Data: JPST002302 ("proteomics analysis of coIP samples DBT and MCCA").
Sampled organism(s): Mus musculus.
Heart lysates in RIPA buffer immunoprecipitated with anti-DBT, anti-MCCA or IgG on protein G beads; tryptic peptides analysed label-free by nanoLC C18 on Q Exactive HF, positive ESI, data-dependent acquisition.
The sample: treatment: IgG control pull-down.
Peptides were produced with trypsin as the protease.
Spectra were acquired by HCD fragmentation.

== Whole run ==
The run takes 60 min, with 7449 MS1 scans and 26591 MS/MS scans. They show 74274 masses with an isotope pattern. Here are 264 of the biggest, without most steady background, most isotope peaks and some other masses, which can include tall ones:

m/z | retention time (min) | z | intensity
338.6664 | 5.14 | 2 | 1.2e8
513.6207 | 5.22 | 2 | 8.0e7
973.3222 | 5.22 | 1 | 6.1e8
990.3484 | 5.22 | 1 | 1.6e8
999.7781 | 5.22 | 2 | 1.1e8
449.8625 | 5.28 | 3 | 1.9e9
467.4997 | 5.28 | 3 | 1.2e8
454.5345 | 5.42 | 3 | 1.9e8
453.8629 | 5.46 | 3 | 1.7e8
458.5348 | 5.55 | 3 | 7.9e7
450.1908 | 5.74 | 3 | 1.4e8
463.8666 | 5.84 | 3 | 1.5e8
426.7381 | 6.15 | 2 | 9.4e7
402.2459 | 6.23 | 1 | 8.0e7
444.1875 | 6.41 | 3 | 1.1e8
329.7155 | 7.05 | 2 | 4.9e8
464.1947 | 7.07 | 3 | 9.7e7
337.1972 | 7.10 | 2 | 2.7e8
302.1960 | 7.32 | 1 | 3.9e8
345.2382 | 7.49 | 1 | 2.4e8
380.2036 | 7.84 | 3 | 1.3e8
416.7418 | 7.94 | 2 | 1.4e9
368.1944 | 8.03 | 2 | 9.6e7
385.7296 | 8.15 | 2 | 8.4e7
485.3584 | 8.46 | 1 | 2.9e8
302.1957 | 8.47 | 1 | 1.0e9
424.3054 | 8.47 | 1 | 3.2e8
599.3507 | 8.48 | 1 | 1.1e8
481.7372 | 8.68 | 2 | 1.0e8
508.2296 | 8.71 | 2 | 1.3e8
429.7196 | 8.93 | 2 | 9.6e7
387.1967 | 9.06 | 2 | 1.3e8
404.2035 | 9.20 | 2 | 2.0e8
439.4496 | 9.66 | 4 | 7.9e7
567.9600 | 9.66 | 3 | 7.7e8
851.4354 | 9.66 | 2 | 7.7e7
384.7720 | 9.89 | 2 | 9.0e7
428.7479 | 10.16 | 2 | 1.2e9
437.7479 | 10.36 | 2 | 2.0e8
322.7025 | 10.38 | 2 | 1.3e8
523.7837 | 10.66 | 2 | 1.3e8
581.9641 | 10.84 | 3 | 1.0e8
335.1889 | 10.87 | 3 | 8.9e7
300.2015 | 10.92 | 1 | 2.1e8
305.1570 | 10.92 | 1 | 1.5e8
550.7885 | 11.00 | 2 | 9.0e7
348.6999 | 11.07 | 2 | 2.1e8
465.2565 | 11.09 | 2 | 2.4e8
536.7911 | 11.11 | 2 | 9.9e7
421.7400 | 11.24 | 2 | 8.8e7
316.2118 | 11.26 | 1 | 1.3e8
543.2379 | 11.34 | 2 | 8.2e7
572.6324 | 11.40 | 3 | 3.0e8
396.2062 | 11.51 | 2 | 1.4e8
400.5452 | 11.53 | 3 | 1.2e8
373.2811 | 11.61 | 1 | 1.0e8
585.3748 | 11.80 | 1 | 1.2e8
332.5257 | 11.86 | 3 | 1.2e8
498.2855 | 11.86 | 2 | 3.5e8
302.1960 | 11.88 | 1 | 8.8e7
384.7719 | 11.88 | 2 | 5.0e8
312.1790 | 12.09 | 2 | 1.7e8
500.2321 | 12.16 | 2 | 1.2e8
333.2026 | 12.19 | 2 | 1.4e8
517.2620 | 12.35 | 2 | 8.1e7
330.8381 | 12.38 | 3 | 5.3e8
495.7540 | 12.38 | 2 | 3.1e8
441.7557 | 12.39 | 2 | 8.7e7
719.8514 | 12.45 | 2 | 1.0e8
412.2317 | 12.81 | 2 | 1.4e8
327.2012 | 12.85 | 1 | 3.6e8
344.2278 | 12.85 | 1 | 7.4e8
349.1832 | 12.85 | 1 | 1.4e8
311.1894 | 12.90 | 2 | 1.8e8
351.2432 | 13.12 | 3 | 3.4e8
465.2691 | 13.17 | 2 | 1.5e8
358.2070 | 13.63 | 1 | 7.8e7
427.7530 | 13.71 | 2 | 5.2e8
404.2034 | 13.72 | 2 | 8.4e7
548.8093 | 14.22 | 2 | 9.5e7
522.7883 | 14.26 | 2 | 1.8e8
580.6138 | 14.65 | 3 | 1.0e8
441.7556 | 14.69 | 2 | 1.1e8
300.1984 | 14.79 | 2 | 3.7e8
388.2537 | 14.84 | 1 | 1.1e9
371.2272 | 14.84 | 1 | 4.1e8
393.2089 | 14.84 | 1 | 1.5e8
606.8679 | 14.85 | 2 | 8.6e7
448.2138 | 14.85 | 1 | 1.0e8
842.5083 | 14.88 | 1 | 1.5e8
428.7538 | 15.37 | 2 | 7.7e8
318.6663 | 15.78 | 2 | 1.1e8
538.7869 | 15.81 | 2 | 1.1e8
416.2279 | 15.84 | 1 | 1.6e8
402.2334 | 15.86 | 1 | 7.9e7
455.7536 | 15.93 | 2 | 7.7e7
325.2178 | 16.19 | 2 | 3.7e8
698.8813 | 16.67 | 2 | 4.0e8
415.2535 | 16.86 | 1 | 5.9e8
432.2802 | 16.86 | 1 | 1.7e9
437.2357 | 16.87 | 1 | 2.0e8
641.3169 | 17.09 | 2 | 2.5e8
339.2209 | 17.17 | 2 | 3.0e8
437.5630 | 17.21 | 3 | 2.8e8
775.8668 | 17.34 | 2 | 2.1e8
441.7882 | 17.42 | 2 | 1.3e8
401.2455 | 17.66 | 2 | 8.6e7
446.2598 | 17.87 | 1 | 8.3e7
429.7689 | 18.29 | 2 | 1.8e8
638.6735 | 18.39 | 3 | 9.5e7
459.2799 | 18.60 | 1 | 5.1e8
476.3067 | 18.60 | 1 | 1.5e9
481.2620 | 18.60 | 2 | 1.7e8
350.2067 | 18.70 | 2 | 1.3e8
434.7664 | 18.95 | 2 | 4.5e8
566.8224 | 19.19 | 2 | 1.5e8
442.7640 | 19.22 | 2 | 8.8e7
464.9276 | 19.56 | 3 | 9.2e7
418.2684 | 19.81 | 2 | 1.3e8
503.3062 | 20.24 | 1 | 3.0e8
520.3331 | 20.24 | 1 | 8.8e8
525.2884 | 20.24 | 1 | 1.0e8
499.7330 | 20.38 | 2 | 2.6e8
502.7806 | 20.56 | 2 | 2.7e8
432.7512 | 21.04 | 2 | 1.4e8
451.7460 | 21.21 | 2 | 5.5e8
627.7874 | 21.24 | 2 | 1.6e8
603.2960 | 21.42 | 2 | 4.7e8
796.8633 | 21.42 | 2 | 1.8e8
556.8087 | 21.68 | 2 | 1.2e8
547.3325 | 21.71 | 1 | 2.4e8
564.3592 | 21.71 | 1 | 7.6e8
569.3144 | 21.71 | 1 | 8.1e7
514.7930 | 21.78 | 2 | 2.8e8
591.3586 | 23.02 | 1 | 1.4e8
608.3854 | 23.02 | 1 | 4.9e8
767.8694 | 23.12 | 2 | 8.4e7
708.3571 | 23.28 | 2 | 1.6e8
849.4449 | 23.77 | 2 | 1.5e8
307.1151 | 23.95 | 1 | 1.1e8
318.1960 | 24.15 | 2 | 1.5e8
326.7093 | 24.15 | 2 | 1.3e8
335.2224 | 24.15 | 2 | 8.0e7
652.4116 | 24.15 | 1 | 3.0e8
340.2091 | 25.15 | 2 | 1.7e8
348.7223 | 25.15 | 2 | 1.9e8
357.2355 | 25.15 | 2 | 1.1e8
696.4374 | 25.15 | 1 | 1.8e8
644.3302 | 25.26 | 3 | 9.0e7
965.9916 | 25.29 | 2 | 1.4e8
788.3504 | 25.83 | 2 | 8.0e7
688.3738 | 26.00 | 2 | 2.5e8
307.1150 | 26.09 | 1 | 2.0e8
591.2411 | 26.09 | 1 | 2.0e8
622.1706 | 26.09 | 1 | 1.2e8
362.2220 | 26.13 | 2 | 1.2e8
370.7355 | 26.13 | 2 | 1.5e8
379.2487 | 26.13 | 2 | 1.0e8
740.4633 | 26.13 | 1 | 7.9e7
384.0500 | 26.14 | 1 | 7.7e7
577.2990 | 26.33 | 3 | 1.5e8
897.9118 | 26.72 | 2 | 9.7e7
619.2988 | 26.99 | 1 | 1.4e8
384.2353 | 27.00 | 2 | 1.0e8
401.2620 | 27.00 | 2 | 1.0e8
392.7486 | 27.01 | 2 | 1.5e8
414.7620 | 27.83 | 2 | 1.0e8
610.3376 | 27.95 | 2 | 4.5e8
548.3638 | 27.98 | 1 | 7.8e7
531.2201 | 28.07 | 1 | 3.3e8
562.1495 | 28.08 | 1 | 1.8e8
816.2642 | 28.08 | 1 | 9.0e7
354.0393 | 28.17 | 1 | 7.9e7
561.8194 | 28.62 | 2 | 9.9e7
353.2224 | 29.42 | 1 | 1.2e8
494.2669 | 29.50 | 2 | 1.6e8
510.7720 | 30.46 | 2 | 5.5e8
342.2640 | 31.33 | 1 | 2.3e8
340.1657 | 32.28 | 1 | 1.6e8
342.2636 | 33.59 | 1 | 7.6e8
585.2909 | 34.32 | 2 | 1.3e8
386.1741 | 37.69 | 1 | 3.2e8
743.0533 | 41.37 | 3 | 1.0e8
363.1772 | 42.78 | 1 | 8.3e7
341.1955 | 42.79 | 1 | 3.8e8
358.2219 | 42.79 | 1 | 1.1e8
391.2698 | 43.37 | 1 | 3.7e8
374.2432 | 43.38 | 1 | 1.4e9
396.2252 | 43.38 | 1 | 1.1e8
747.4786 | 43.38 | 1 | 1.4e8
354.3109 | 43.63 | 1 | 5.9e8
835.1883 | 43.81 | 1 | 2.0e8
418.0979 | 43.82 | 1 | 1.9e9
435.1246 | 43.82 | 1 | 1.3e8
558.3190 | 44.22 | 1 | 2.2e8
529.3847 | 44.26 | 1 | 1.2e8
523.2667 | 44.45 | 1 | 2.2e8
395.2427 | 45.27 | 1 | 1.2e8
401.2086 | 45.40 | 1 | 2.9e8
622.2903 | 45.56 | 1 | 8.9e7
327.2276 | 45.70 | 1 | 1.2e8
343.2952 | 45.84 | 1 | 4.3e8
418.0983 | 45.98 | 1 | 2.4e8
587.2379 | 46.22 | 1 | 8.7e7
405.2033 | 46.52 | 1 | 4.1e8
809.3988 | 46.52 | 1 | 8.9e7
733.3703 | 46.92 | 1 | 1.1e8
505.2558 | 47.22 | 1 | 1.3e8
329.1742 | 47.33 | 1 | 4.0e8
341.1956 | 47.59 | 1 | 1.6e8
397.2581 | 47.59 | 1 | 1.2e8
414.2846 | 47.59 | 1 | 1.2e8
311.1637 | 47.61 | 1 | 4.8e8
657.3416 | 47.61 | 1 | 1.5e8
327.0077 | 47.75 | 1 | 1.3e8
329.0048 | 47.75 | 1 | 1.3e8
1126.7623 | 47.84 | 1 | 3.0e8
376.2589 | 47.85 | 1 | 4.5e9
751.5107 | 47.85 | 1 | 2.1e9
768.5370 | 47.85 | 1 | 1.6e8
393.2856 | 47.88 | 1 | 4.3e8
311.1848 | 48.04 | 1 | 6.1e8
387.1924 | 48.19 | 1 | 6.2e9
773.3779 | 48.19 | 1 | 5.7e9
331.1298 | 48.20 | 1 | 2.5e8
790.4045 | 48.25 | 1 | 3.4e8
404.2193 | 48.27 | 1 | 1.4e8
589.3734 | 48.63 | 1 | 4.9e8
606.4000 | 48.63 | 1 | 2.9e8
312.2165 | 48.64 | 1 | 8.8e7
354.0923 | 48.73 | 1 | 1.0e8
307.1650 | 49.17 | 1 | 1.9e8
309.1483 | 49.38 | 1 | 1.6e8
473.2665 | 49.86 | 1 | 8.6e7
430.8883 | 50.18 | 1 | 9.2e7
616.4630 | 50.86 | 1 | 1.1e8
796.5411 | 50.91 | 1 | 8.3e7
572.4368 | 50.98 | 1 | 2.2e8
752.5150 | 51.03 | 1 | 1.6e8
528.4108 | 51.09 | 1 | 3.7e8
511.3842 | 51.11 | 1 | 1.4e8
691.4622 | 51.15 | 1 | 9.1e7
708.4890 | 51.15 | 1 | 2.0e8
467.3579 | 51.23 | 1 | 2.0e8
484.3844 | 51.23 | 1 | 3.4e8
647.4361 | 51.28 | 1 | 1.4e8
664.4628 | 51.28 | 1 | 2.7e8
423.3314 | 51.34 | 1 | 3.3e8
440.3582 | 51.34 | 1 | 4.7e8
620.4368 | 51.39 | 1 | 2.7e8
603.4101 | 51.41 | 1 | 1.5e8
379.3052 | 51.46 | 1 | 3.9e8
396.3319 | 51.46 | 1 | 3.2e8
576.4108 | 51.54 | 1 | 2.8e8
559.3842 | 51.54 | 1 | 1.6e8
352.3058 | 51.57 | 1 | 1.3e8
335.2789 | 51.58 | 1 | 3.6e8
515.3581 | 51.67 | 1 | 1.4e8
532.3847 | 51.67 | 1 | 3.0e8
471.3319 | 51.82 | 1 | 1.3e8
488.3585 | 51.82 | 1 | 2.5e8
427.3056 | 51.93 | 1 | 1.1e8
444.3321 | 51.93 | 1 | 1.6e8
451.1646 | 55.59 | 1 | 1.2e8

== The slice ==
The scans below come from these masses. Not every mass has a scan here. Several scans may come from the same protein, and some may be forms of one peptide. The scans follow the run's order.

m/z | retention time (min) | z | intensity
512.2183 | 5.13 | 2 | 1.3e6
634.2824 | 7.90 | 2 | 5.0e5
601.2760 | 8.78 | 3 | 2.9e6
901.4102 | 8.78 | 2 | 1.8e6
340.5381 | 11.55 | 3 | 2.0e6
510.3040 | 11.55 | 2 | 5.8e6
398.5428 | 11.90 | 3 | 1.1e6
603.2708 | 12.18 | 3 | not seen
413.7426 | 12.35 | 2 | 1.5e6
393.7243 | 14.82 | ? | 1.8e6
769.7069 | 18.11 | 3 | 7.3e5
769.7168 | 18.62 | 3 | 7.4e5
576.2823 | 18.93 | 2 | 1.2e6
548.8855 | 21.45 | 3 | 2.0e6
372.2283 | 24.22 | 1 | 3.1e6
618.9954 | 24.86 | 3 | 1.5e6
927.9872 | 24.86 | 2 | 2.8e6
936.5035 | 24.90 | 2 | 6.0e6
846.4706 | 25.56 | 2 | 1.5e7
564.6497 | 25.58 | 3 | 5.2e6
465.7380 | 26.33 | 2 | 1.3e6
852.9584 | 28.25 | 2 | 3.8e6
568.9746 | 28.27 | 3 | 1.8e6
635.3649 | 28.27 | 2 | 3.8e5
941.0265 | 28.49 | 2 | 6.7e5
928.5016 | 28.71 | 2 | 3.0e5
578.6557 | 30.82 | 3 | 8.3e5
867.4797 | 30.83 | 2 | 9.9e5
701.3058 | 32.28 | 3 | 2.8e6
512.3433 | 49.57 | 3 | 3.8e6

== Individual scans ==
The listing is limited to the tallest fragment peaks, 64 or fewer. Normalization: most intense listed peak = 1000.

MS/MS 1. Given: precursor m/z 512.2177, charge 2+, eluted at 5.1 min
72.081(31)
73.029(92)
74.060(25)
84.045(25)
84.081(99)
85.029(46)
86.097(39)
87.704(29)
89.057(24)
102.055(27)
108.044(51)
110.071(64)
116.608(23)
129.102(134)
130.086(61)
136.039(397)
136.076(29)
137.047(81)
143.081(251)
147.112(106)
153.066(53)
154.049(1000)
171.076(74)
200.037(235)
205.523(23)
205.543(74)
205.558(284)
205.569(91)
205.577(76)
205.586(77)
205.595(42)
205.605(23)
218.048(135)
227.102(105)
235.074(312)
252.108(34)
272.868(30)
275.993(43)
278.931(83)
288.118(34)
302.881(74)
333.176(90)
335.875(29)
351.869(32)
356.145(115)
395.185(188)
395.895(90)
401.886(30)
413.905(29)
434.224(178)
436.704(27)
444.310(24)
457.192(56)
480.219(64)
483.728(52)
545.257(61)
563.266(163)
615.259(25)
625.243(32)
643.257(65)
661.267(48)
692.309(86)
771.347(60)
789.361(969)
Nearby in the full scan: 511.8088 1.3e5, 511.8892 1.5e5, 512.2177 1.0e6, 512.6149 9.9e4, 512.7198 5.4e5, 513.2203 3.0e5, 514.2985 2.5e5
Peak labels: 147.112 [y(1)], 333.176 [y(3)], 434.224 [y(4)], 563.266 [y(5)], 692.309 [y(6)], 789.361 [y(7)], 395.185 [y(7)^2], 235.074 [b(2)], 129.102 [y(1)-H2O], 130.086 [y(1)-NH3], 545.257 [y(5)-H2O], 771.347 [y(7)-H2O], 171.076 [b(2)-CH4SO], 480.219 [parent-CH4SO^2], 288.118 [int. Q(+0.98)TG], 356.145 [int. PEQ(+0.98)], 457.192 [int. PEQ(+0.98)T], 643.257 [int. PEQ(+0.98)TGE], 74.060 [immonium T], 84.045 [immonium E-H2O], 84.081 [immonium K-NH3], 102.055 [immonium E]
Candidate peptides:
1) SM(+15.99)PEQ(+0.98)TGEK (99%)
From: Large ribosomal subunit protein eL30 (Rpl30, P62889)

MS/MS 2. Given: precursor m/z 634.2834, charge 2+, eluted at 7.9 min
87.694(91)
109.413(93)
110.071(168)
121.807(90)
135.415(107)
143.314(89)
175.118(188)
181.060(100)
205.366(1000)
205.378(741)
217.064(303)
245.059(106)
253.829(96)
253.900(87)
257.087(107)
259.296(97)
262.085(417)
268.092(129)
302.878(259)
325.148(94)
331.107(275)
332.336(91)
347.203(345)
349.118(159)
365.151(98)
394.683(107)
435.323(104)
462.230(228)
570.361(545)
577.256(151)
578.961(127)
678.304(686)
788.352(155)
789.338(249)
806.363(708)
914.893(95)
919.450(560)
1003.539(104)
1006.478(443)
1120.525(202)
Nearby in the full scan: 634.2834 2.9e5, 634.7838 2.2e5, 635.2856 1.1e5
Peak labels: 175.118 [y(1)], 347.203 [y(3)], 462.230 [y(4)], 577.256 [y(5)], 678.304 [y(6)], 806.363 [y(7)], 919.450 [y(8)], 1006.478 [y(9)], 1120.525 [y(10)], 262.085 [b(2)], 349.118 [b(3)], 788.352 [y(7)-H2O], 789.338 [y(7)-NH3], 394.683 [y(7)-H2O^2], 245.059 [b(2)-NH3], 331.107 [b(3)-H2O]
Candidate peptides:
1) M(+15.99)NSLQTDDTAR (99%)
From: IgM heavy chain VDJ region (X5J5N0)

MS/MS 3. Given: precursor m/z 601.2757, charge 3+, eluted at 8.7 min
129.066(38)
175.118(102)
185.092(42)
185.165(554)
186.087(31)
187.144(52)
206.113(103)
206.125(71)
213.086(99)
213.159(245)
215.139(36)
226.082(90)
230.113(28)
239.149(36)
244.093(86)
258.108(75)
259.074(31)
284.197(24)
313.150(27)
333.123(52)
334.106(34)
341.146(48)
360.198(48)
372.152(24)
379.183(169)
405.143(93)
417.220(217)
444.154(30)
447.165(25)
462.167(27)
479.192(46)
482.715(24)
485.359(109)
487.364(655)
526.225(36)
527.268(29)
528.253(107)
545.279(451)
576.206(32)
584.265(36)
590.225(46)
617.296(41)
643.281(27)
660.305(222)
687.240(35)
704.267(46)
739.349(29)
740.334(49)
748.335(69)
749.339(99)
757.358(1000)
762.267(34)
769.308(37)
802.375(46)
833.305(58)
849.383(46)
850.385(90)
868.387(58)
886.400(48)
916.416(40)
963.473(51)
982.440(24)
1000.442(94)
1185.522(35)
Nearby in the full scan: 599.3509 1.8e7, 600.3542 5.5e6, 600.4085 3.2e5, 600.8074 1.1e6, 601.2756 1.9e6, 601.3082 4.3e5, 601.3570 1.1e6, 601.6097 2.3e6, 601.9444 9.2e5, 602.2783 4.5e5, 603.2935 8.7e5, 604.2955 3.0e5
Peak labels: 175.118 [y(1)], 360.198 [y(3)], 417.220 [y(4)], 545.279 [y(5)], 660.305 [y(6)], 757.358 [y(7)], 379.183 [y(7)^2], 886.400 [y(8)], 1000.442 [y(9)], 1185.522 [y(11)], 213.159 [b(2)], 284.197 [b(3)], 617.296 [b(6)], 802.375 [b(8)], 916.416 [b(9)], 528.253 [y(5)-NH3], 643.281 [y(6)-NH3], 739.349 [y(7)-H2O], 740.334 [y(7)-NH3], 868.387 [y(8)-H2O], 982.440 [y(9)-H2O], 584.265 [y(11)-H2O^2], 185.165 [a(2)], 129.066 [int. AG], 185.092 [int. PD-CO], 186.087 [int. GQ], 213.086 [int. PD], 226.082 [int. NE-H2O], 244.093 [int. NE], 258.108 [int. AGE], 333.123 [int. M(+15.99)GQ], 334.106 [int. GEM(+15.99)], 341.146 [int. NEP], 372.152 [int. QNE], 405.143 [int. AGEM(+15.99)], 447.165 [int. M(+15.99)GQN], 462.167 [int. EM(+15.99)GQ]
Candidate peptides:
1) LVAGEM(+15.99)GQNEPDQGGQR (99%)
From: 3-hydroxyacyl-CoA dehydrogenase type-2 (Hsd17b10, O08756)

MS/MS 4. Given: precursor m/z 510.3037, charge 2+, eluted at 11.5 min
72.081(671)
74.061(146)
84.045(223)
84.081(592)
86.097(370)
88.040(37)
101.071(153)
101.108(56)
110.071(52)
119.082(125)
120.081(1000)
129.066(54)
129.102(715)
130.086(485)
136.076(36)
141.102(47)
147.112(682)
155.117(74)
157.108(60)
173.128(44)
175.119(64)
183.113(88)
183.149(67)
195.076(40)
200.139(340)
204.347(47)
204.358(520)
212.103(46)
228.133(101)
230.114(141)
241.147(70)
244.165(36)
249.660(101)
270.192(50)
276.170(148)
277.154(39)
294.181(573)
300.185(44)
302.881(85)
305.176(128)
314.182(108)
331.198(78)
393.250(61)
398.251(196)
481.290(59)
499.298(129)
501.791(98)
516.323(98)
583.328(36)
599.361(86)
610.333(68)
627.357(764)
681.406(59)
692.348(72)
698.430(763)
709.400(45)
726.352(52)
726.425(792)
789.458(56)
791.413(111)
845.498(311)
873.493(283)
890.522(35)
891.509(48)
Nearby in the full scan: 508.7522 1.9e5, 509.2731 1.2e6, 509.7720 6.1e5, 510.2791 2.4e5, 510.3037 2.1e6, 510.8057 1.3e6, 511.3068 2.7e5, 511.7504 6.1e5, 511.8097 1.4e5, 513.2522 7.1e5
Peak labels: 147.112 [y(1)], 294.181 [y(2)], 393.250 [y(3)], 270.192 [b(2)], 398.251 [b(3)], 499.298 [b(4)], 627.357 [b(5)], 314.182 [b(5)^2], 726.425 [b(6)], 873.493 [b(7)], 129.102 [y(1)-H2O], 130.086 [y(1)-NH3], 276.170 [y(2)-H2O], 277.154 [y(2)-NH3], 481.290 [b(4)-H2O], 241.147 [b(4)-H2O^2], 610.333 [b(5)-NH3], 305.176 [b(5)-H2O^2], 709.400 [b(6)-NH3], 599.361 [a(5)], 698.430 [a(6)], 845.498 [a(7)], 501.791 [parent-NH3^2], 200.139 [int. QV-CO], 212.103 [int. QT-H2O], 228.133 [int. QV], 230.114 [int. QT], 72.081 [immonium V], 74.061 [immonium T], 84.045 [immonium Q-NH3], 84.081 [immonium K-NH3], 86.097 [immonium L/I], 101.071 [immonium Q], 101.108 [immonium K], 120.081 [immonium F]
Candidate peptides:
1) RLQTQVFK (99%)
From: Small ribosomal subunit protein uS4 (Rps9, Q6ZWN5)

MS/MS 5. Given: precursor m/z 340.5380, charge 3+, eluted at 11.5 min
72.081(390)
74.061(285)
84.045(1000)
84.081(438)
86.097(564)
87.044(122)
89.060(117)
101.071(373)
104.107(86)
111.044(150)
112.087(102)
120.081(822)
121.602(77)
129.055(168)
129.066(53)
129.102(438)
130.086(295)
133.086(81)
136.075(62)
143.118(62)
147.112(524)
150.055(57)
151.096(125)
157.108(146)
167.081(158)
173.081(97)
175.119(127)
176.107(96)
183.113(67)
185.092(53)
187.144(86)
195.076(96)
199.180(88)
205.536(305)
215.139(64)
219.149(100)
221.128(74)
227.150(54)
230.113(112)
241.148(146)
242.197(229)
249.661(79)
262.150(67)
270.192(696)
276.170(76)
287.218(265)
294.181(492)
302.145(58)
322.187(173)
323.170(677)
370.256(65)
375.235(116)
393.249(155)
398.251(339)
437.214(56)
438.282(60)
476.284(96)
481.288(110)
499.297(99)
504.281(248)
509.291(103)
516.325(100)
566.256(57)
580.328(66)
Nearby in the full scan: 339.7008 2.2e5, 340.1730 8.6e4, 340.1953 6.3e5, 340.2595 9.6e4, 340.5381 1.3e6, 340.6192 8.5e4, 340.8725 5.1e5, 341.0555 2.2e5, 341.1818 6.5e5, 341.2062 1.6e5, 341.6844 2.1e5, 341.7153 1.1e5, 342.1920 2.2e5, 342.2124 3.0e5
The same neutral mass as scan 4, in a different charge state and at about the same time. The peaks in common include scan 4's b(2), b(3), b(4), y(1), y(2) and y(3).
Peak labels: 147.112 [y(1)], 74.061 [y(1)^2], 294.181 [y(2)], 393.249 [y(3)], 270.192 [b(2)], 398.251 [b(3)], 499.297 [b(4)], 129.102 [y(1)-H2O], 130.086 [y(1)-NH3], 276.170 [y(2)-H2O], 504.281 [y(4)-NH3], 481.288 [b(4)-H2O], 241.148 [b(4)-H2O^2], 242.197 [a(2)], 370.256 [a(3)], 230.113 [int. QT], 72.081 [immonium V], 84.045 [immonium Q-NH3], 84.081 [immonium K-NH3], 86.097 [immonium L/I], 101.071 [immonium Q], 112.087 [immonium R-NH3], 120.081 [immonium F]
Candidate peptides:
1) RLQTQVFK (99%)
From: Small ribosomal subunit protein uS4 (Rps9, Q6ZWN5)

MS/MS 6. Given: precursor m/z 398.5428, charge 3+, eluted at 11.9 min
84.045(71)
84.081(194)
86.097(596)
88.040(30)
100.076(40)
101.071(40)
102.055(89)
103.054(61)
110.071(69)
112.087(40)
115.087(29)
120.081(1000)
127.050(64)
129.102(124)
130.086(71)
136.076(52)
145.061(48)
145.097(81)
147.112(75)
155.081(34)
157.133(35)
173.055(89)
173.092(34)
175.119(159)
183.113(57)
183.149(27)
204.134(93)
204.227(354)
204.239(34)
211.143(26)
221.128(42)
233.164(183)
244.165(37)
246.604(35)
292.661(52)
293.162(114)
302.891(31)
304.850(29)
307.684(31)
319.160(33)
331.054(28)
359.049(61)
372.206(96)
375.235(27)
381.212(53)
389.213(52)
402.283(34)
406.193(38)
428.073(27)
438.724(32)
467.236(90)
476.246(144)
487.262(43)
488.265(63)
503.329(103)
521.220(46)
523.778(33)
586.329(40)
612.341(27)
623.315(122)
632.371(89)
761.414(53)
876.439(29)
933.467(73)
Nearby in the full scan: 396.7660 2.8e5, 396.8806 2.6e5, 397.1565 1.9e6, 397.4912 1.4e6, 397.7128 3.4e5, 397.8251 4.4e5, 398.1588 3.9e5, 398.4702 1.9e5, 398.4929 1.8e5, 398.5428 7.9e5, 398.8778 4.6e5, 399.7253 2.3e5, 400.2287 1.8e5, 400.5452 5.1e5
Peak labels: 147.112 [y(1)], 402.283 [y(3)], 503.329 [y(4)], 632.371 [y(5)], 761.414 [y(6)], 381.212 [y(6)^2], 876.439 [y(7)], 438.724 [y(7)^2], 933.467 [y(8)], 467.236 [y(8)^2], 523.778 [y(9)^2], 129.102 [y(1)-H2O], 130.086 [y(1)-NH3], 307.684 [y(5)-H2O^2], 372.206 [y(6)-H2O^2], 233.164 [a(2)], 145.061 [int. GD-CO], 173.055 [int. GD], 84.045 [immonium E-H2O], 84.081 [immonium K-NH3], 86.097 [immonium L/I], 88.040 [immonium D], 102.055 [immonium E], 112.087 [immonium R-NH3], 120.081 [immonium F]
Candidate peptides:
1) FLGDEETVRK (99%)
From: Phosphoglycerate mutase 2 (Pgam2, O70250) (or a close relative)

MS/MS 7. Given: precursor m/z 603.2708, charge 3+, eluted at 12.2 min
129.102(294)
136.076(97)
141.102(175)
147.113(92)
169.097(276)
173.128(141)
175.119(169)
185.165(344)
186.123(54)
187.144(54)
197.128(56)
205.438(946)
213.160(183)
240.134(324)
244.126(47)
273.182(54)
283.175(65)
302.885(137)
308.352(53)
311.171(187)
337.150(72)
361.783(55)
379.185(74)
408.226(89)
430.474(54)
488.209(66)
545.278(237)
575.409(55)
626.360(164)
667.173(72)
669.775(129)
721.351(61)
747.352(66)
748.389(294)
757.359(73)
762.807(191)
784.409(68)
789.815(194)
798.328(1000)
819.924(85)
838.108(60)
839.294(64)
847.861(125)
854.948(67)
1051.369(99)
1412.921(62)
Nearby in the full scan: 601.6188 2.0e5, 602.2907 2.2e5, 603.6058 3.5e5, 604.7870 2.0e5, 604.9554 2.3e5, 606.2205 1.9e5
Peak labels: 175.119 [y(1)], 545.278 [y(5)], 757.359 [y(7)], 379.185 [y(7)^2], 669.775 [y(12)^2], 762.807 [y(14)^2], 798.328 [y(15)^2], 847.861 [y(16)^2], 213.160 [b(2)], 789.815 [y(15)-NH3^2], 185.165 [a(2)]
Candidate peptides:
1) LVAGEMGQNEPDQGGQR + a sodium ion in place of a proton (+21.982 Da) (site open) (40%)
From: 3-hydroxyacyl-CoA dehydrogenase type-2 (Hsd17b10, O08756), if the peptide is right

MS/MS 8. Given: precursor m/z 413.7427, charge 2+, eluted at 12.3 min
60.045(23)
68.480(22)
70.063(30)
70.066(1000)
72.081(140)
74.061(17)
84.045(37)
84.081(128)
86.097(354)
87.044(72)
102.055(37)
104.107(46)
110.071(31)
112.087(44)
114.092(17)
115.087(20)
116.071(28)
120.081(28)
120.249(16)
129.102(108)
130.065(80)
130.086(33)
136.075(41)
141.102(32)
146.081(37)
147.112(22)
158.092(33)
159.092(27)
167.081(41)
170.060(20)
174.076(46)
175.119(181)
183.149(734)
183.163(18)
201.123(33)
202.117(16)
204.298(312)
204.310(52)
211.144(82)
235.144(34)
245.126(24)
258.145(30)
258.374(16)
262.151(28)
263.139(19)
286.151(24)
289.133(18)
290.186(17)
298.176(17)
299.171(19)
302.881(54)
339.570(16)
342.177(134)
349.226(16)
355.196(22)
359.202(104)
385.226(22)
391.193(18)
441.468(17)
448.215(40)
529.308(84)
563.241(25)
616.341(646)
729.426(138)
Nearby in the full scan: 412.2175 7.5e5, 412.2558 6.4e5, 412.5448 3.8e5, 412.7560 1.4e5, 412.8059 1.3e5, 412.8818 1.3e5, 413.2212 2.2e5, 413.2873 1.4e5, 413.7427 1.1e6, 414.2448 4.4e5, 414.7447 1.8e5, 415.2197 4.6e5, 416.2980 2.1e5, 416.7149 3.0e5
Peak labels: 175.119 [y(1)], 262.151 [y(2)], 359.202 [y(3)], 529.308 [y(5)], 298.176 [b(3)], 355.196 [b(4)], 158.092 [y(1)-NH3], 245.126 [y(2)-NH3], 342.177 [y(3)-NH3], 167.081 [b(2)-H2O], 60.045 [immonium S], 70.066 [immonium P], 74.061 [immonium T], 86.097 [immonium L/I], 112.087 [immonium R-NH3]
Candidate peptides:
1) (+26.02)-TGIGLPSR (70%)
From: Myomesin-1 (Myom1, Q62234), if the peptide is right

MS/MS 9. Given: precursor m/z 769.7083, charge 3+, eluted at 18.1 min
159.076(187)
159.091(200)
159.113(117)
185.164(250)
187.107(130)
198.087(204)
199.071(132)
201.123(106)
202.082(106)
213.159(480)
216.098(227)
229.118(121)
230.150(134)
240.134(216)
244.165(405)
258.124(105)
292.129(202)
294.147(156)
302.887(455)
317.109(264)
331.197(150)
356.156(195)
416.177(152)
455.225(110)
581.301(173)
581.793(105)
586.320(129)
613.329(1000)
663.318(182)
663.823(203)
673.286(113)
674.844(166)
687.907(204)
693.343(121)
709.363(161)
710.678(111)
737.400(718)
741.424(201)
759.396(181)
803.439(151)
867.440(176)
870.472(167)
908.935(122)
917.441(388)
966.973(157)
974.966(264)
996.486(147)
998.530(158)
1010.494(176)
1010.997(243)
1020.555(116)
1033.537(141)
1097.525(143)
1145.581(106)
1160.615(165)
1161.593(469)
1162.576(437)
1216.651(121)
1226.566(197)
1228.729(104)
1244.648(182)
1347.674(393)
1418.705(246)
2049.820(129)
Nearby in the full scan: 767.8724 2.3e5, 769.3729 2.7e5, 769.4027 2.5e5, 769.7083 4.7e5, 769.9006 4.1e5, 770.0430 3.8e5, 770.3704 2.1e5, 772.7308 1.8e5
Peak labels: 244.165 [y(2)], 331.197 [y(3)], 613.329 [y(6)], 741.424 [y(7)], 870.472 [y(8)], 998.530 [y(9)], 1161.593 [y(10)], 581.301 [y(10)^2], 1347.674 [y(11)], 1418.705 [y(12)], 759.396 [y(13)^2], 1010.997 [y(18)^2], 159.076 [b(2)], 159.091 [immonium W]
Candidate peptides:
1) ASQDVSTTVAWYQQ(+0.98)KPGQSPK (85%)
From: Immunoglobulin kappa chain variable 6-17 (Igkv6-17, P01633)

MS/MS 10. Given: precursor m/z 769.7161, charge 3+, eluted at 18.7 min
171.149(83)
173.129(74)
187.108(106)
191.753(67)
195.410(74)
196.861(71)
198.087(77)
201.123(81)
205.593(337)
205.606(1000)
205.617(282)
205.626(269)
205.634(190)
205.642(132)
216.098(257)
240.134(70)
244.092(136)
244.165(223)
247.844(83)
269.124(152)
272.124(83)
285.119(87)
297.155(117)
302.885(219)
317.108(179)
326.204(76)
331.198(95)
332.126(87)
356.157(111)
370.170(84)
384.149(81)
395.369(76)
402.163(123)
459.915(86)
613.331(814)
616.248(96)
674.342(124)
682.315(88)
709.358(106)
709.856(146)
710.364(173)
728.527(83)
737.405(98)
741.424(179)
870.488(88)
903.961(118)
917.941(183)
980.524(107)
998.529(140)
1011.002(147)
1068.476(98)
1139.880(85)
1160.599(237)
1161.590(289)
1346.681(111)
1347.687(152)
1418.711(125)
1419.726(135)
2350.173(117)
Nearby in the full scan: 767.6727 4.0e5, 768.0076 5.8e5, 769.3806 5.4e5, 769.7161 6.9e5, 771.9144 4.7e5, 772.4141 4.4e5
The same precursor as scan 9. A modification may sit on another residue here, which would move the fragments between the two sites. The peaks in common include scan 9's y(2), y(3), y(6), y(7), y(9), y(10), y(12) and y(18)^2.
Peak labels: 244.165 [y(2)], 331.198 [y(3)], 613.331 [y(6)], 741.424 [y(7)], 998.529 [y(9)], 1161.590 [y(10)], 674.342 [y(11)^2], 1418.711 [y(12)], 709.856 [y(12)^2], 903.961 [y(16)^2], 1011.002 [y(18)^2], 402.163 [b(4)], 980.524 [y(9)-H2O], 269.124 [b(3)-H2O], 384.149 [b(4)-H2O], 370.170 [int. PGQS], 710.364 [y(12)^2 isotope], 1419.726 [y(12) isotope]
Candidate peptides:
1) ASQDVSTTVAWYQ(+0.98)QKPGQSPK (65%)
2) ASQDVSTTVAWYQQ(+0.98)KPGQSPK (35%)
From: Immunoglobulin kappa chain variable 6-17 (Igkv6-17, P01633)

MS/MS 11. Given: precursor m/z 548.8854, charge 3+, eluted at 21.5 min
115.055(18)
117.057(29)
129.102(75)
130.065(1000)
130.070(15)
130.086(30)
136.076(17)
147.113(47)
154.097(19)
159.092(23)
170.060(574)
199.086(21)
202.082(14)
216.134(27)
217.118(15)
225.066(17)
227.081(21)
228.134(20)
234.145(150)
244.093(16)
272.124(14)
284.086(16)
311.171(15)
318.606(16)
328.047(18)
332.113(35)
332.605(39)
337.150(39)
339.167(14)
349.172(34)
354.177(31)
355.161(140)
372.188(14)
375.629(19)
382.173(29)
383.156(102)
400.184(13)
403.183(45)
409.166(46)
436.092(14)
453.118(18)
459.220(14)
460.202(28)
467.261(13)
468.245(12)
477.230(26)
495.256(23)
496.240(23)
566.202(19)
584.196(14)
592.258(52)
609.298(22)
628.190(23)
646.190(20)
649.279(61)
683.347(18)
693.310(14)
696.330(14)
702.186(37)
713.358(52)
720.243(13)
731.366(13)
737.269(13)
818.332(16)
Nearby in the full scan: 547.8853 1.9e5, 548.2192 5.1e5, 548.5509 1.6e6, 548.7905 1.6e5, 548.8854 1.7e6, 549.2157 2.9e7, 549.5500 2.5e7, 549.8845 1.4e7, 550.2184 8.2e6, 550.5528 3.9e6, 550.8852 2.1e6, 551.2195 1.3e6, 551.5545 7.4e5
Peak labels: no assignments
Candidate peptides: none found

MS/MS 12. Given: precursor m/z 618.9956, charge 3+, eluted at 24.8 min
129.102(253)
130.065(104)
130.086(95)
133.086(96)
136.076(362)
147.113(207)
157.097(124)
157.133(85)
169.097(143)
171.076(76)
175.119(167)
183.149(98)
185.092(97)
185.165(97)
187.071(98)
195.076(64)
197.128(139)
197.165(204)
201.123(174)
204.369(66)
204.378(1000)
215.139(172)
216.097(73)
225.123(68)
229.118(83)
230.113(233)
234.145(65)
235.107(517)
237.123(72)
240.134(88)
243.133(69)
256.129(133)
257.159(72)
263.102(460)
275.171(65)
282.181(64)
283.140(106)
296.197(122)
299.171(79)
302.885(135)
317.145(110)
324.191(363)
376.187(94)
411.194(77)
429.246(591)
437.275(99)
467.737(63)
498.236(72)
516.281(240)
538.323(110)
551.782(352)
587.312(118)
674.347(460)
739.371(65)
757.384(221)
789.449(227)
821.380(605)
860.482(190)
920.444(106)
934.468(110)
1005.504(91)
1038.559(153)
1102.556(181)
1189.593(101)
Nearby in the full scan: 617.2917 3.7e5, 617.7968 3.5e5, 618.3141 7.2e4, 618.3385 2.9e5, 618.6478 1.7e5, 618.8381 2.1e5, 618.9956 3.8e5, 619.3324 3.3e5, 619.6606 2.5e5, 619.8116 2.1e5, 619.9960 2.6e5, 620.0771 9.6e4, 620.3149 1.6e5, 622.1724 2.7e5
Peak labels: 147.113 [y(1)], 275.171 [y(2)], 429.246 [y(4)], 516.281 [y(5)], 587.312 [y(6)], 674.347 [y(7)], 821.380 [y(8)], 411.194 [y(8)^2], 934.468 [y(9)], 467.737 [y(9)^2], 1005.504 [y(10)], 1102.556 [y(11)], 551.782 [y(11)^2], 1189.593 [y(12)], 225.123 [b(2)], 324.191 [b(3)], 437.275 [b(4)], 538.323 [b(5)], 129.102 [y(1)-H2O], 130.086 [y(1)-NH3], 257.159 [y(2)-H2O], 1038.559 [y(11)-CH4SO], 757.384 [y(15)-H2O^2], 197.128 [a(2)], 296.197 [a(3)], 256.129 [int. SPA], 282.181 [int. PAI], 283.140 [int. PGQ], 317.145 [int. TQS]
Candidate peptides:
1) (-17.03)-QIVLTQSPAIM(+15.99)SASPGQK (99%)
From: Ig kappa chain V-VI region NQ2-17.4.1 (P04940)

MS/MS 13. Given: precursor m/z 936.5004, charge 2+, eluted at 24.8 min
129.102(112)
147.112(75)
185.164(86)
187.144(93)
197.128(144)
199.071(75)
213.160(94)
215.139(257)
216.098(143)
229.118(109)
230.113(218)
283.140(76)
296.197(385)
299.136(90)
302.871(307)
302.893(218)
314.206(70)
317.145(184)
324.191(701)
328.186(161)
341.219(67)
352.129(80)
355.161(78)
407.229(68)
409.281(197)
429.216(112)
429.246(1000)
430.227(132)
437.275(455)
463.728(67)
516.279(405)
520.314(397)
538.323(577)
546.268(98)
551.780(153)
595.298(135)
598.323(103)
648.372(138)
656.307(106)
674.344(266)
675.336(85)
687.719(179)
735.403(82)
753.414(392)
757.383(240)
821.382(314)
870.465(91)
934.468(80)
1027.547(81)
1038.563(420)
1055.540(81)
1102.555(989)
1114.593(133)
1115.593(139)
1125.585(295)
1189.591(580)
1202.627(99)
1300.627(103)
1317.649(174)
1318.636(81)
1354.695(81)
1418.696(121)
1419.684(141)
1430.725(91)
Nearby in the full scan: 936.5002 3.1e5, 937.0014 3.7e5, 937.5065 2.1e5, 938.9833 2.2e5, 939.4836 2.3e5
Relative to scan 12, this peptide measures about 17.02 Da heavier. Shared peaks include scan 12's y(4), y(5), y(7), y(8), y(9), y(11), y(11)^2 and y(12). Shifted by that mass: scan 12's b(3) to 341.219.
Peak labels: 147.112 [y(1)], 429.246 [y(4)], 516.279 [y(5)], 674.344 [y(7)], 821.382 [y(8)], 934.468 [y(9)], 1102.555 [y(11)], 551.780 [y(11)^2], 1189.591 [y(12)], 595.298 [y(12)^2], 1317.649 [y(13)], 1418.696 [y(14)], 341.219 [b(3)], 129.102 [y(1)-H2O], 870.465 [y(9)-CH4SO], 1038.563 [y(11)-CH4SO], 1125.585 [y(12)-CH4SO], 1300.627 [y(13)-NH3], 1354.695 [y(14)-CH4SO], 757.383 [y(15)-H2O^2], 324.191 [b(3)-NH3], 437.275 [b(4)-NH3], 538.323 [b(5)-NH3], 753.414 [b(7)-NH3], 185.164 [int. IV-CO], 187.144 [int. LT-CO], 197.128 [int. LT-H2O], 213.160 [int. IV], 215.139 [int. LT], 216.098 [int. QS], 230.113 [int. TQ], 283.140 [int. PGQ], 296.197 [int. VLT-H2O], 299.136 [int. TQS-H2O], 314.206 [int. VLT], 317.145 [int. TQS], 429.216 [int. PAIM(+15.99)], 430.227 [int. LTQS]
Candidate peptides:
1) QIVLTQSPAIM(+15.99)SASPGQK (99%)
From: Ig kappa chain V-VI region NQ2-17.4.1 (P04940)

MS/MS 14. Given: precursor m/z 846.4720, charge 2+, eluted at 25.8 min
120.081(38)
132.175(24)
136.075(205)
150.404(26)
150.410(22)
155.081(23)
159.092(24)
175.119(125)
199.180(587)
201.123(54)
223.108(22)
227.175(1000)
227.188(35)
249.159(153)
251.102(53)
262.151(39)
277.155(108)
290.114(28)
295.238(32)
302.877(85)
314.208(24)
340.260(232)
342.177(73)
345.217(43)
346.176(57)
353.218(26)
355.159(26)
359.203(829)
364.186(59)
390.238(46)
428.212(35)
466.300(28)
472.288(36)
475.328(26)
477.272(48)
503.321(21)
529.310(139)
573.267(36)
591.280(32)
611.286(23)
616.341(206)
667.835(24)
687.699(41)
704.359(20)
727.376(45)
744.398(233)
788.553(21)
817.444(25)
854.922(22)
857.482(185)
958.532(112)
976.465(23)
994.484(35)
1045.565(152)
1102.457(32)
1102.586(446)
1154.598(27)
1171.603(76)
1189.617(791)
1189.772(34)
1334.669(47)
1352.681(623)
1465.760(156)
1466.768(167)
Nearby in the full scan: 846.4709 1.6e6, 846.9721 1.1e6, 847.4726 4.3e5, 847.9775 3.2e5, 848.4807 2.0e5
Peak labels: 175.119 [y(1)], 262.151 [y(2)], 359.203 [y(3)], 472.288 [y(4)], 529.310 [y(5)], 616.341 [y(6)], 744.398 [y(7)], 857.482 [y(8)], 958.532 [y(9)], 1045.565 [y(10)], 1102.586 [y(11)], 1189.617 [y(12)], 1352.681 [y(13)], 1465.760 [y(14)], 227.175 [b(2)], 340.260 [b(3)], 503.321 [b(4)], 342.177 [y(3)-NH3], 727.376 [y(7)-NH3], 1171.603 [y(12)-H2O], 1334.669 [y(13)-H2O], 667.835 [y(13)-H2O^2], 817.444 [b(8)-H2O], 199.180 [a(2)], 475.328 [a(4)], 223.108 [int. YS-CO], 249.159 [int. IY-CO], 251.102 [int. YS], 277.155 [int. IY], 346.176 [int. IYS-H2O], 364.186 [int. IYS], 390.238 [int. LIY], 477.272 [int. LIYS], 136.075 [immonium Y], 1466.768 [y(14) isotope]
Candidate peptides:
1) LLIYSGSTLQSGIPSR (99%)
From: Immunoglobulin kappa variable 16-104 (Igkv16-104, A0A0B4J1I1)

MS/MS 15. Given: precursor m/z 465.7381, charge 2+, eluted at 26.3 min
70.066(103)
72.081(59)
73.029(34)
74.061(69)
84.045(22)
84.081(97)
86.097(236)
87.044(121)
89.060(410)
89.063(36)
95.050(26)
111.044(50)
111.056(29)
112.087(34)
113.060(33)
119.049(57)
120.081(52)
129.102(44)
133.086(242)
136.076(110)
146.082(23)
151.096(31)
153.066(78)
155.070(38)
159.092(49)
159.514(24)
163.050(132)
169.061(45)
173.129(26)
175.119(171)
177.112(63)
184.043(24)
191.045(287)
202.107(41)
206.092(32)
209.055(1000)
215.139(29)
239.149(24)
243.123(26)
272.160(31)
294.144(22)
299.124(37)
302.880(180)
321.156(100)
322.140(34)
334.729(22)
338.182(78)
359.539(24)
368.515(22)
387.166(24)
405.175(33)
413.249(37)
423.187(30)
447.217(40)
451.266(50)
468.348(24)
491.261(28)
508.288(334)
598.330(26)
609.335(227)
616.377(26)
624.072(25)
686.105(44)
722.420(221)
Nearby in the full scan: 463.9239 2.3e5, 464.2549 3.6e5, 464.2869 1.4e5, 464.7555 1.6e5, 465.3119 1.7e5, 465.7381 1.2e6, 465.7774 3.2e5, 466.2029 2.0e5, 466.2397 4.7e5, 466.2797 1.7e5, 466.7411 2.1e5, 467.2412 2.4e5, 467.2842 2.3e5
Peak labels: 175.119 [y(1)], 338.182 [y(2)], 451.266 [y(3)], 508.288 [y(4)], 609.335 [y(5)], 722.420 [y(6)], 209.055 [b(2)], 322.140 [b(3)], 423.187 [b(4)], 321.156 [y(2)-NH3], 491.261 [y(4)-NH3], 191.045 [b(2)-H2O], 405.175 [b(4)-H2O], 294.144 [a(3)], 215.139 [int. IT], 272.160 [int. GIT], 74.061 [immonium T], 86.097 [immonium L/I], 112.087 [immonium R-NH3], 136.076 [immonium Y]
Candidate peptides:
1) EGITGLYR with a sodium ion in place of a proton (+21.982 Da); the site is not settled (90%)
From: Mitochondrial carnitine/acylcarnitine carrier protein (Slc25a20, Q9Z2Z6) (or a close relative)

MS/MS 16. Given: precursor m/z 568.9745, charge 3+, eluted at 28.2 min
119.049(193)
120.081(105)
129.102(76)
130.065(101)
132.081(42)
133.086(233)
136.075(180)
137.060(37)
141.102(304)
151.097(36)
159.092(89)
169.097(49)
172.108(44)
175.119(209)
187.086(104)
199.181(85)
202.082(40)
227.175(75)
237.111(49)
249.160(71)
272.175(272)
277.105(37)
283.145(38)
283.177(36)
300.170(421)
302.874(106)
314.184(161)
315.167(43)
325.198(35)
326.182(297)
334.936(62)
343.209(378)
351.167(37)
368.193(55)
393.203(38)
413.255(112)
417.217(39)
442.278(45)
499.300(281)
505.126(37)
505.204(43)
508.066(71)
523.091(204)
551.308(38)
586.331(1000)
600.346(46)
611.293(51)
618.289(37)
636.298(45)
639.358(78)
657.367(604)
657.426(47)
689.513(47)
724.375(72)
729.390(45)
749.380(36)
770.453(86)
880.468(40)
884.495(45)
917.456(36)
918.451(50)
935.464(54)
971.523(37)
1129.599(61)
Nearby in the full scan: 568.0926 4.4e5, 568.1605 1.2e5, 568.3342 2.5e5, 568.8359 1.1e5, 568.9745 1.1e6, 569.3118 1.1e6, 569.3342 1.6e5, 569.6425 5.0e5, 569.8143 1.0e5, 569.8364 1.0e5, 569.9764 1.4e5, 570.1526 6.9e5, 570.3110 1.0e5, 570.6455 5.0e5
Peak labels: 175.119 [y(1)], 343.209 [y(3)], 172.108 [y(3)^2], 442.278 [y(4)], 499.300 [y(5)], 586.331 [y(6)], 657.367 [y(7)], 770.453 [y(8)], 884.495 [y(9)], 971.523 [y(10)], 1129.599 [y(12)], 300.170 [b(2)], 413.255 [b(3)], 935.464 [b(8)], 325.198 [y(3)-H2O], 326.182 [y(3)-NH3], 639.358 [y(7)-H2O], 917.456 [b(8)-H2O], 272.175 [a(2)], 141.102 [int. PA-CO], 169.097 [int. PA], 202.082 [int. SN], 315.167 [int. SNL], 136.075 [immonium Y], 159.092 [immonium W]
Candidate peptides:
1) LWIYGTSNLASGVPAR (99%)
From: Immunoglobulin kappa chain variable 4-51 (Igkv4-51, A0N8I8)

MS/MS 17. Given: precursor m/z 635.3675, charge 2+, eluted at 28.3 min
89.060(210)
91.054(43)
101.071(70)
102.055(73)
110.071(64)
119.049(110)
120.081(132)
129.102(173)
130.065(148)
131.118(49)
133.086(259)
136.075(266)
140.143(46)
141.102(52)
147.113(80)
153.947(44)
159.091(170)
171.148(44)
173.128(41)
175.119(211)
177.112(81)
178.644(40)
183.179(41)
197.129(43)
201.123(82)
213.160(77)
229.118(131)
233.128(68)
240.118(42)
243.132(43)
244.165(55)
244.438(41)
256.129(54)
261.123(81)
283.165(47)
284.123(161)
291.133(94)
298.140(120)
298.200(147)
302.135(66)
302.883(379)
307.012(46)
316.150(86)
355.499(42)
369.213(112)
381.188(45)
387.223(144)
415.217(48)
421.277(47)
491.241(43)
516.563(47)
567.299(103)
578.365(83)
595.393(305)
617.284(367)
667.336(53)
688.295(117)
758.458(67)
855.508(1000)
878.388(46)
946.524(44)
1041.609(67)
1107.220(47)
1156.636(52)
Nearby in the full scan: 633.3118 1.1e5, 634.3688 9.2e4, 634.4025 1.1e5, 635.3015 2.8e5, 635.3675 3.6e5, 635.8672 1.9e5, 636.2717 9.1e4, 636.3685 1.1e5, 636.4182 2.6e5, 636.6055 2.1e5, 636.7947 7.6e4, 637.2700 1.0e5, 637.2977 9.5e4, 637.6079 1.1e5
Peak labels: 175.119 [y(1)], 595.393 [y(5)], 298.200 [y(5)^2], 758.458 [y(6)], 855.508 [y(7)], 1041.609 [y(9)], 1156.636 [y(10)], 229.118 [b(2)], 316.150 [b(3)], 415.217 [b(4)], 578.365 [y(5)-NH3], 298.140 [b(3)-H2O], 201.123 [a(2)], 387.223 [a(4)], 284.123 [int. N(+0.98)SV-H2O], 302.135 [int. N(+0.98)SV], 136.075 [immonium Y]
Candidate peptides:
1) LN(+0.98)SVPYPPLLR (99%)
From: Small ribosomal subunit protein mS34 (Mrps34, Q9JIK9)

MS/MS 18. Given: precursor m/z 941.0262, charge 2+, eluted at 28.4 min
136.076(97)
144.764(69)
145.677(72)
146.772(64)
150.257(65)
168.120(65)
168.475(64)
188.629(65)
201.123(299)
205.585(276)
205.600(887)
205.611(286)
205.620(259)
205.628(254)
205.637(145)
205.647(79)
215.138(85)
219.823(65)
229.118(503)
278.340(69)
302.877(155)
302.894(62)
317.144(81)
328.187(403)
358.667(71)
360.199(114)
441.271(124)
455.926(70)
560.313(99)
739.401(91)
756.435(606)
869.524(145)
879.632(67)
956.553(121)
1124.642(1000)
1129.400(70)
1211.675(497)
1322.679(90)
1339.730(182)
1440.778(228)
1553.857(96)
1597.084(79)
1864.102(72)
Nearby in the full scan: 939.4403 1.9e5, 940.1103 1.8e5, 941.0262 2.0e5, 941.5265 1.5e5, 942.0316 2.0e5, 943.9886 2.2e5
Peak labels: no assignments
Candidate peptides: unknown

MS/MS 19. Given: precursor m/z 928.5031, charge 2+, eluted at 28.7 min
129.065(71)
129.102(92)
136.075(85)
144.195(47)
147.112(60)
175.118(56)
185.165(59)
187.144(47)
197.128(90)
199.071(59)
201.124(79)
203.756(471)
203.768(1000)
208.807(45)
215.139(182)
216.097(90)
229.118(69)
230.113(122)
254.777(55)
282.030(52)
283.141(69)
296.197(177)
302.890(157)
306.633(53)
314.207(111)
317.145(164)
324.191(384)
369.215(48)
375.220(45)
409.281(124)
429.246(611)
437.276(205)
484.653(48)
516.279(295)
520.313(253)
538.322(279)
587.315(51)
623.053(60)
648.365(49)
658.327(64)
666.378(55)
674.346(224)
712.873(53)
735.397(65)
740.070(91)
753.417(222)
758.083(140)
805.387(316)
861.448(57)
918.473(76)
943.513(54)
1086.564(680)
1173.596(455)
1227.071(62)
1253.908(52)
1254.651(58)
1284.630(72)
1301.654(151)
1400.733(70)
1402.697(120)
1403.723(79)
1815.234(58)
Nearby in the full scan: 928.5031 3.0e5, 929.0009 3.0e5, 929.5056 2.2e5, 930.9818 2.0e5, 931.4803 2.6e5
Against scan 13, this peptide measures about 15.99 Da lighter. Recurring here: that scan's y(1), y(4), y(5) and y(7). Shifted by that mass: that scan's y(8) to 805.387, y(9) to 918.473, y(11) to 1086.564, y(12) to 1173.596, y(13) to 1301.654.
Peak labels: 147.112 [y(1)], 429.246 [y(4)], 516.279 [y(5)], 587.315 [y(6)], 674.346 [y(7)], 805.387 [y(8)], 918.473 [y(9)], 1086.564 [y(11)], 1173.596 [y(12)], 1301.654 [y(13)], 1402.697 [y(14)], 129.102 [y(1)-H2O], 1284.630 [y(13)-NH3], 324.191 [b(3)-NH3], 437.276 [b(4)-NH3], 538.322 [b(5)-NH3], 666.378 [b(6)-NH3], 753.417 [b(7)-NH3], 187.144 [int. LT-CO], 197.128 [int. LT-H2O], 215.139 [int. LT], 216.097 [int. QS], 230.113 [int. TQ], 283.141 [int. PGQ], 296.197 [int. VLT-H2O], 314.207 [int. VLT], 317.145 [int. TQS], 369.215 [int. SPAI]
Candidate peptides:
1) QIVLTQSPAIMSASPGQK (99%)
From: Ig kappa chain V-VI region NQ2-17.4.1 (P04940)

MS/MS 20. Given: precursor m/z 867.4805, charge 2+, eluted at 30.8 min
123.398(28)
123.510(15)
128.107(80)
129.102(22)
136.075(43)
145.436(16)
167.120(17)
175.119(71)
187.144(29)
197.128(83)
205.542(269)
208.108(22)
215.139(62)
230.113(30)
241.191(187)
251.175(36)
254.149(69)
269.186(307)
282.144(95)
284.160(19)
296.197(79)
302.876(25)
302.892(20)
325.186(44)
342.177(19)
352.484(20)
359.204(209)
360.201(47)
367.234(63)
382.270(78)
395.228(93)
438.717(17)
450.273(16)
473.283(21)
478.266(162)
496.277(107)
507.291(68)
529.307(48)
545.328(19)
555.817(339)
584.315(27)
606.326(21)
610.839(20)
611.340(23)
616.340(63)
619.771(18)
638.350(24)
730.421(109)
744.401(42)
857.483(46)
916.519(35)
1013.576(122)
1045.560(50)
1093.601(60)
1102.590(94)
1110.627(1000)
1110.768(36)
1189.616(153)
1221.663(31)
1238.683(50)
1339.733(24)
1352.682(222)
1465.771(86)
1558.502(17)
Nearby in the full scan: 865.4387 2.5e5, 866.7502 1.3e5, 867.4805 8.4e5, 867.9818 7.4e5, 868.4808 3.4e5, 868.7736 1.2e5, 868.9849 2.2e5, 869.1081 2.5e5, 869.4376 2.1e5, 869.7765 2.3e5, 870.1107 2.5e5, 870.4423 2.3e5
Against scan 14, this peptide measures about 42.02 Da heavier. Shared peaks include scan 14's y(6), y(7), y(8), y(10), y(11), y(12), y(13) and y(14). Shifted by that mass: scan 14's b(2) to 269.186, b(3) to 382.270, b(4) to 545.328.
Peak labels: 175.119 [y(1)], 359.204 [y(3)], 529.307 [y(5)], 616.340 [y(6)], 744.401 [y(7)], 857.483 [y(8)], 1045.560 [y(10)], 1102.590 [y(11)], 1189.616 [y(12)], 1352.682 [y(13)], 1465.771 [y(14)], 269.186 [b(2)], 382.270 [b(3)], 545.328 [b(4)], 342.177 [y(3)-NH3], 251.175 [b(2)-H2O], 128.107 [a(1)], 241.191 [a(2)], 136.075 [immonium Y]
Candidate peptides:
1) (+42.01)-LLIYSGSTLQSGIPSR (85%)
From: Immunoglobulin kappa variable 16-104 (Igkv16-104, A0A0B4J1I1)

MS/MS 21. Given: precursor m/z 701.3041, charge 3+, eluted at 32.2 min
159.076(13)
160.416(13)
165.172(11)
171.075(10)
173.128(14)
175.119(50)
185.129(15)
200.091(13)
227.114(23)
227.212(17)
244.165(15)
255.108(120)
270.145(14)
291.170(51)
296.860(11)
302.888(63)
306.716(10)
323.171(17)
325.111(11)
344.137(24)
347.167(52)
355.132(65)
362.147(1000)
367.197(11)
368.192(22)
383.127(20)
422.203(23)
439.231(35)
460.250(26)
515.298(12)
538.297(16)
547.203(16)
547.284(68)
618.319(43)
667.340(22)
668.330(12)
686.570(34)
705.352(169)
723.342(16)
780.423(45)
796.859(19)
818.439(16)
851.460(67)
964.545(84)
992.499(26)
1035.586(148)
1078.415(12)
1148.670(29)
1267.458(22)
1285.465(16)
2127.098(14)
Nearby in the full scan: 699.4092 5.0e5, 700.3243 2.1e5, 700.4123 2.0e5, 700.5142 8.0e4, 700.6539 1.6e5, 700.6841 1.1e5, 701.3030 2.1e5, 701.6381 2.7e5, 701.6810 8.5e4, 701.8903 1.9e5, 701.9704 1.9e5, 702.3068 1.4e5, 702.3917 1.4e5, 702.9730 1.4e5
Peak labels: 175.119 [y(1)], 347.167 [y(3)], 460.250 [y(4)], 547.284 [y(5)], 618.319 [y(6)], 705.352 [y(7)]
Candidate peptides:
1) C(+57.02)EIQM(+15.99)TQSPSSMSASLGDR at M+1 (55%)
2) C(+57.02)EIQMTQSPSSM(+15.99)SASLGDR at M+1 (25%)
From: Immunoglobulin kappa variable 14-130 (Igkv14-130, A0A0G2JF45)

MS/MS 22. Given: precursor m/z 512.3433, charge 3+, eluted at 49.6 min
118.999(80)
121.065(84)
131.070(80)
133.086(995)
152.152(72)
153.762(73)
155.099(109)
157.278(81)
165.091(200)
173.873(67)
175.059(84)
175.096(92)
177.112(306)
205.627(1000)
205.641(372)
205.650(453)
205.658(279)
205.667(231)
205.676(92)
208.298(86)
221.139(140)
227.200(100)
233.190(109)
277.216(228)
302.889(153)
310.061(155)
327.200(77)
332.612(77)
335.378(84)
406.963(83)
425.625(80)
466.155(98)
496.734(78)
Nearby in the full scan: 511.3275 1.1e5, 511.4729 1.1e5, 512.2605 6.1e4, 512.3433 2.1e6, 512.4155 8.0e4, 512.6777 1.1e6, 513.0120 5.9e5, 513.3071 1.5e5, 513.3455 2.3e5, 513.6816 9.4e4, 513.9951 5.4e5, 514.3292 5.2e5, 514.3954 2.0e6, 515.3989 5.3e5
Peak labels: no assignments
Candidate peptides: not identified

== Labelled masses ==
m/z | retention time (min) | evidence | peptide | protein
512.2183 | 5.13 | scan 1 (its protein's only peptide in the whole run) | SM(+15.99)PEQ(+0.98)TGEK | Rpl30 (rests on one peptide)
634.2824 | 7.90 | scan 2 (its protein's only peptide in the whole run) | M(+15.99)NSLQTDDTAR | IgM heavy chain VDJ region (X5J5N0) (rests on one peptide)
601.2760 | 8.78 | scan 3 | LVAGEM(+15.99)GQNEPDQGGQR | Hsd17b10
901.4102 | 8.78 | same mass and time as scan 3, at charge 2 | LVAGEM(+15.99)GQNEPDQGGQR | Hsd17b10
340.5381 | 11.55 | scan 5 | RLQTQVFK | Rps9
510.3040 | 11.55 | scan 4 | RLQTQVFK | Rps9
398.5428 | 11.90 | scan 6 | FLGDEETVRK | Pgam2 (or a close relative)
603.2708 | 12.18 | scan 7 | LVAGEMGQNEPDQGGQR with a sodium ion in place of a proton (+21.982 Da) (unlocalised) (only a guess) | Hsd17b10, if the peptide is right
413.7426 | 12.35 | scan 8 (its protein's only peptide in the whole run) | (+26.02)-TGIGLPSR (uncertain) | Myom1, if the peptide is right (rests on one peptide)
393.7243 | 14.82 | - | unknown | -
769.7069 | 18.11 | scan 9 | ASQDVSTTVAWYQQ(+0.98)KPGQSPK | Igkv6-17
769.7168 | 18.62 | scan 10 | ASQDVSTTVAWYQ(+0.98)QKPGQSPK (site uncertain) | Igkv6-17
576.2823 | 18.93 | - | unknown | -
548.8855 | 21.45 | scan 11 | unknown | -
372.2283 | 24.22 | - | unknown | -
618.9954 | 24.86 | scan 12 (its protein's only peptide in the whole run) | (-17.03)-QIVLTQSPAIM(+15.99)SASPGQK | Ig kappa chain V-VI region NQ2-17.4.1 (P04940) (rests on one peptide)
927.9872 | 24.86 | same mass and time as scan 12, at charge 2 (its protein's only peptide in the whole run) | (-17.03)-QIVLTQSPAIM(+15.99)SASPGQK | Ig kappa chain V-VI region NQ2-17.4.1 (P04940) (rests on one peptide)
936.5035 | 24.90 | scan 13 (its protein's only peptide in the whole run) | QIVLTQSPAIM(+15.99)SASPGQK | Ig kappa chain V-VI region NQ2-17.4.1 (P04940) (rests on one peptide)
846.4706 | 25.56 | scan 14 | LLIYSGSTLQSGIPSR | Igkv16-104
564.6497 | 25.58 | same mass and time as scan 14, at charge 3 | LLIYSGSTLQSGIPSR | Igkv16-104
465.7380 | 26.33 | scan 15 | EGITGLYR with a sodium ion in place of a proton (+21.982 Da) (unlocalised) | Slc25a20 (or a close relative)
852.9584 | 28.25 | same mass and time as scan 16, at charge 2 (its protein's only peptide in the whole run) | LWIYGTSNLASGVPAR | Igkv4-51 (rests on one peptide)
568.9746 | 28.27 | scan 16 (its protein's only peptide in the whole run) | LWIYGTSNLASGVPAR | Igkv4-51 (rests on one peptide)
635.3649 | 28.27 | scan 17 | LN(+0.98)SVPYPPLLR | Mrps34
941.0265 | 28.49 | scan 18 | unknown | -
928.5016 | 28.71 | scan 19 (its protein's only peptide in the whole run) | QIVLTQSPAIMSASPGQK | Ig kappa chain V-VI region NQ2-17.4.1 (P04940) (rests on one peptide)
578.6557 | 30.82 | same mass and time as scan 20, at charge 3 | (+42.01)-LLIYSGSTLQSGIPSR | Igkv16-104
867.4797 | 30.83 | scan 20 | (+42.01)-LLIYSGSTLQSGIPSR | Igkv16-104
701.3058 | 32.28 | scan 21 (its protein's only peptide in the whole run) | C(+57.02)EIQM(+15.99)TQSPSSMSASLGDR at M+1 (site uncertain) | Igkv14-130 (rests on one peptide)
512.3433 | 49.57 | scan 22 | unknown | -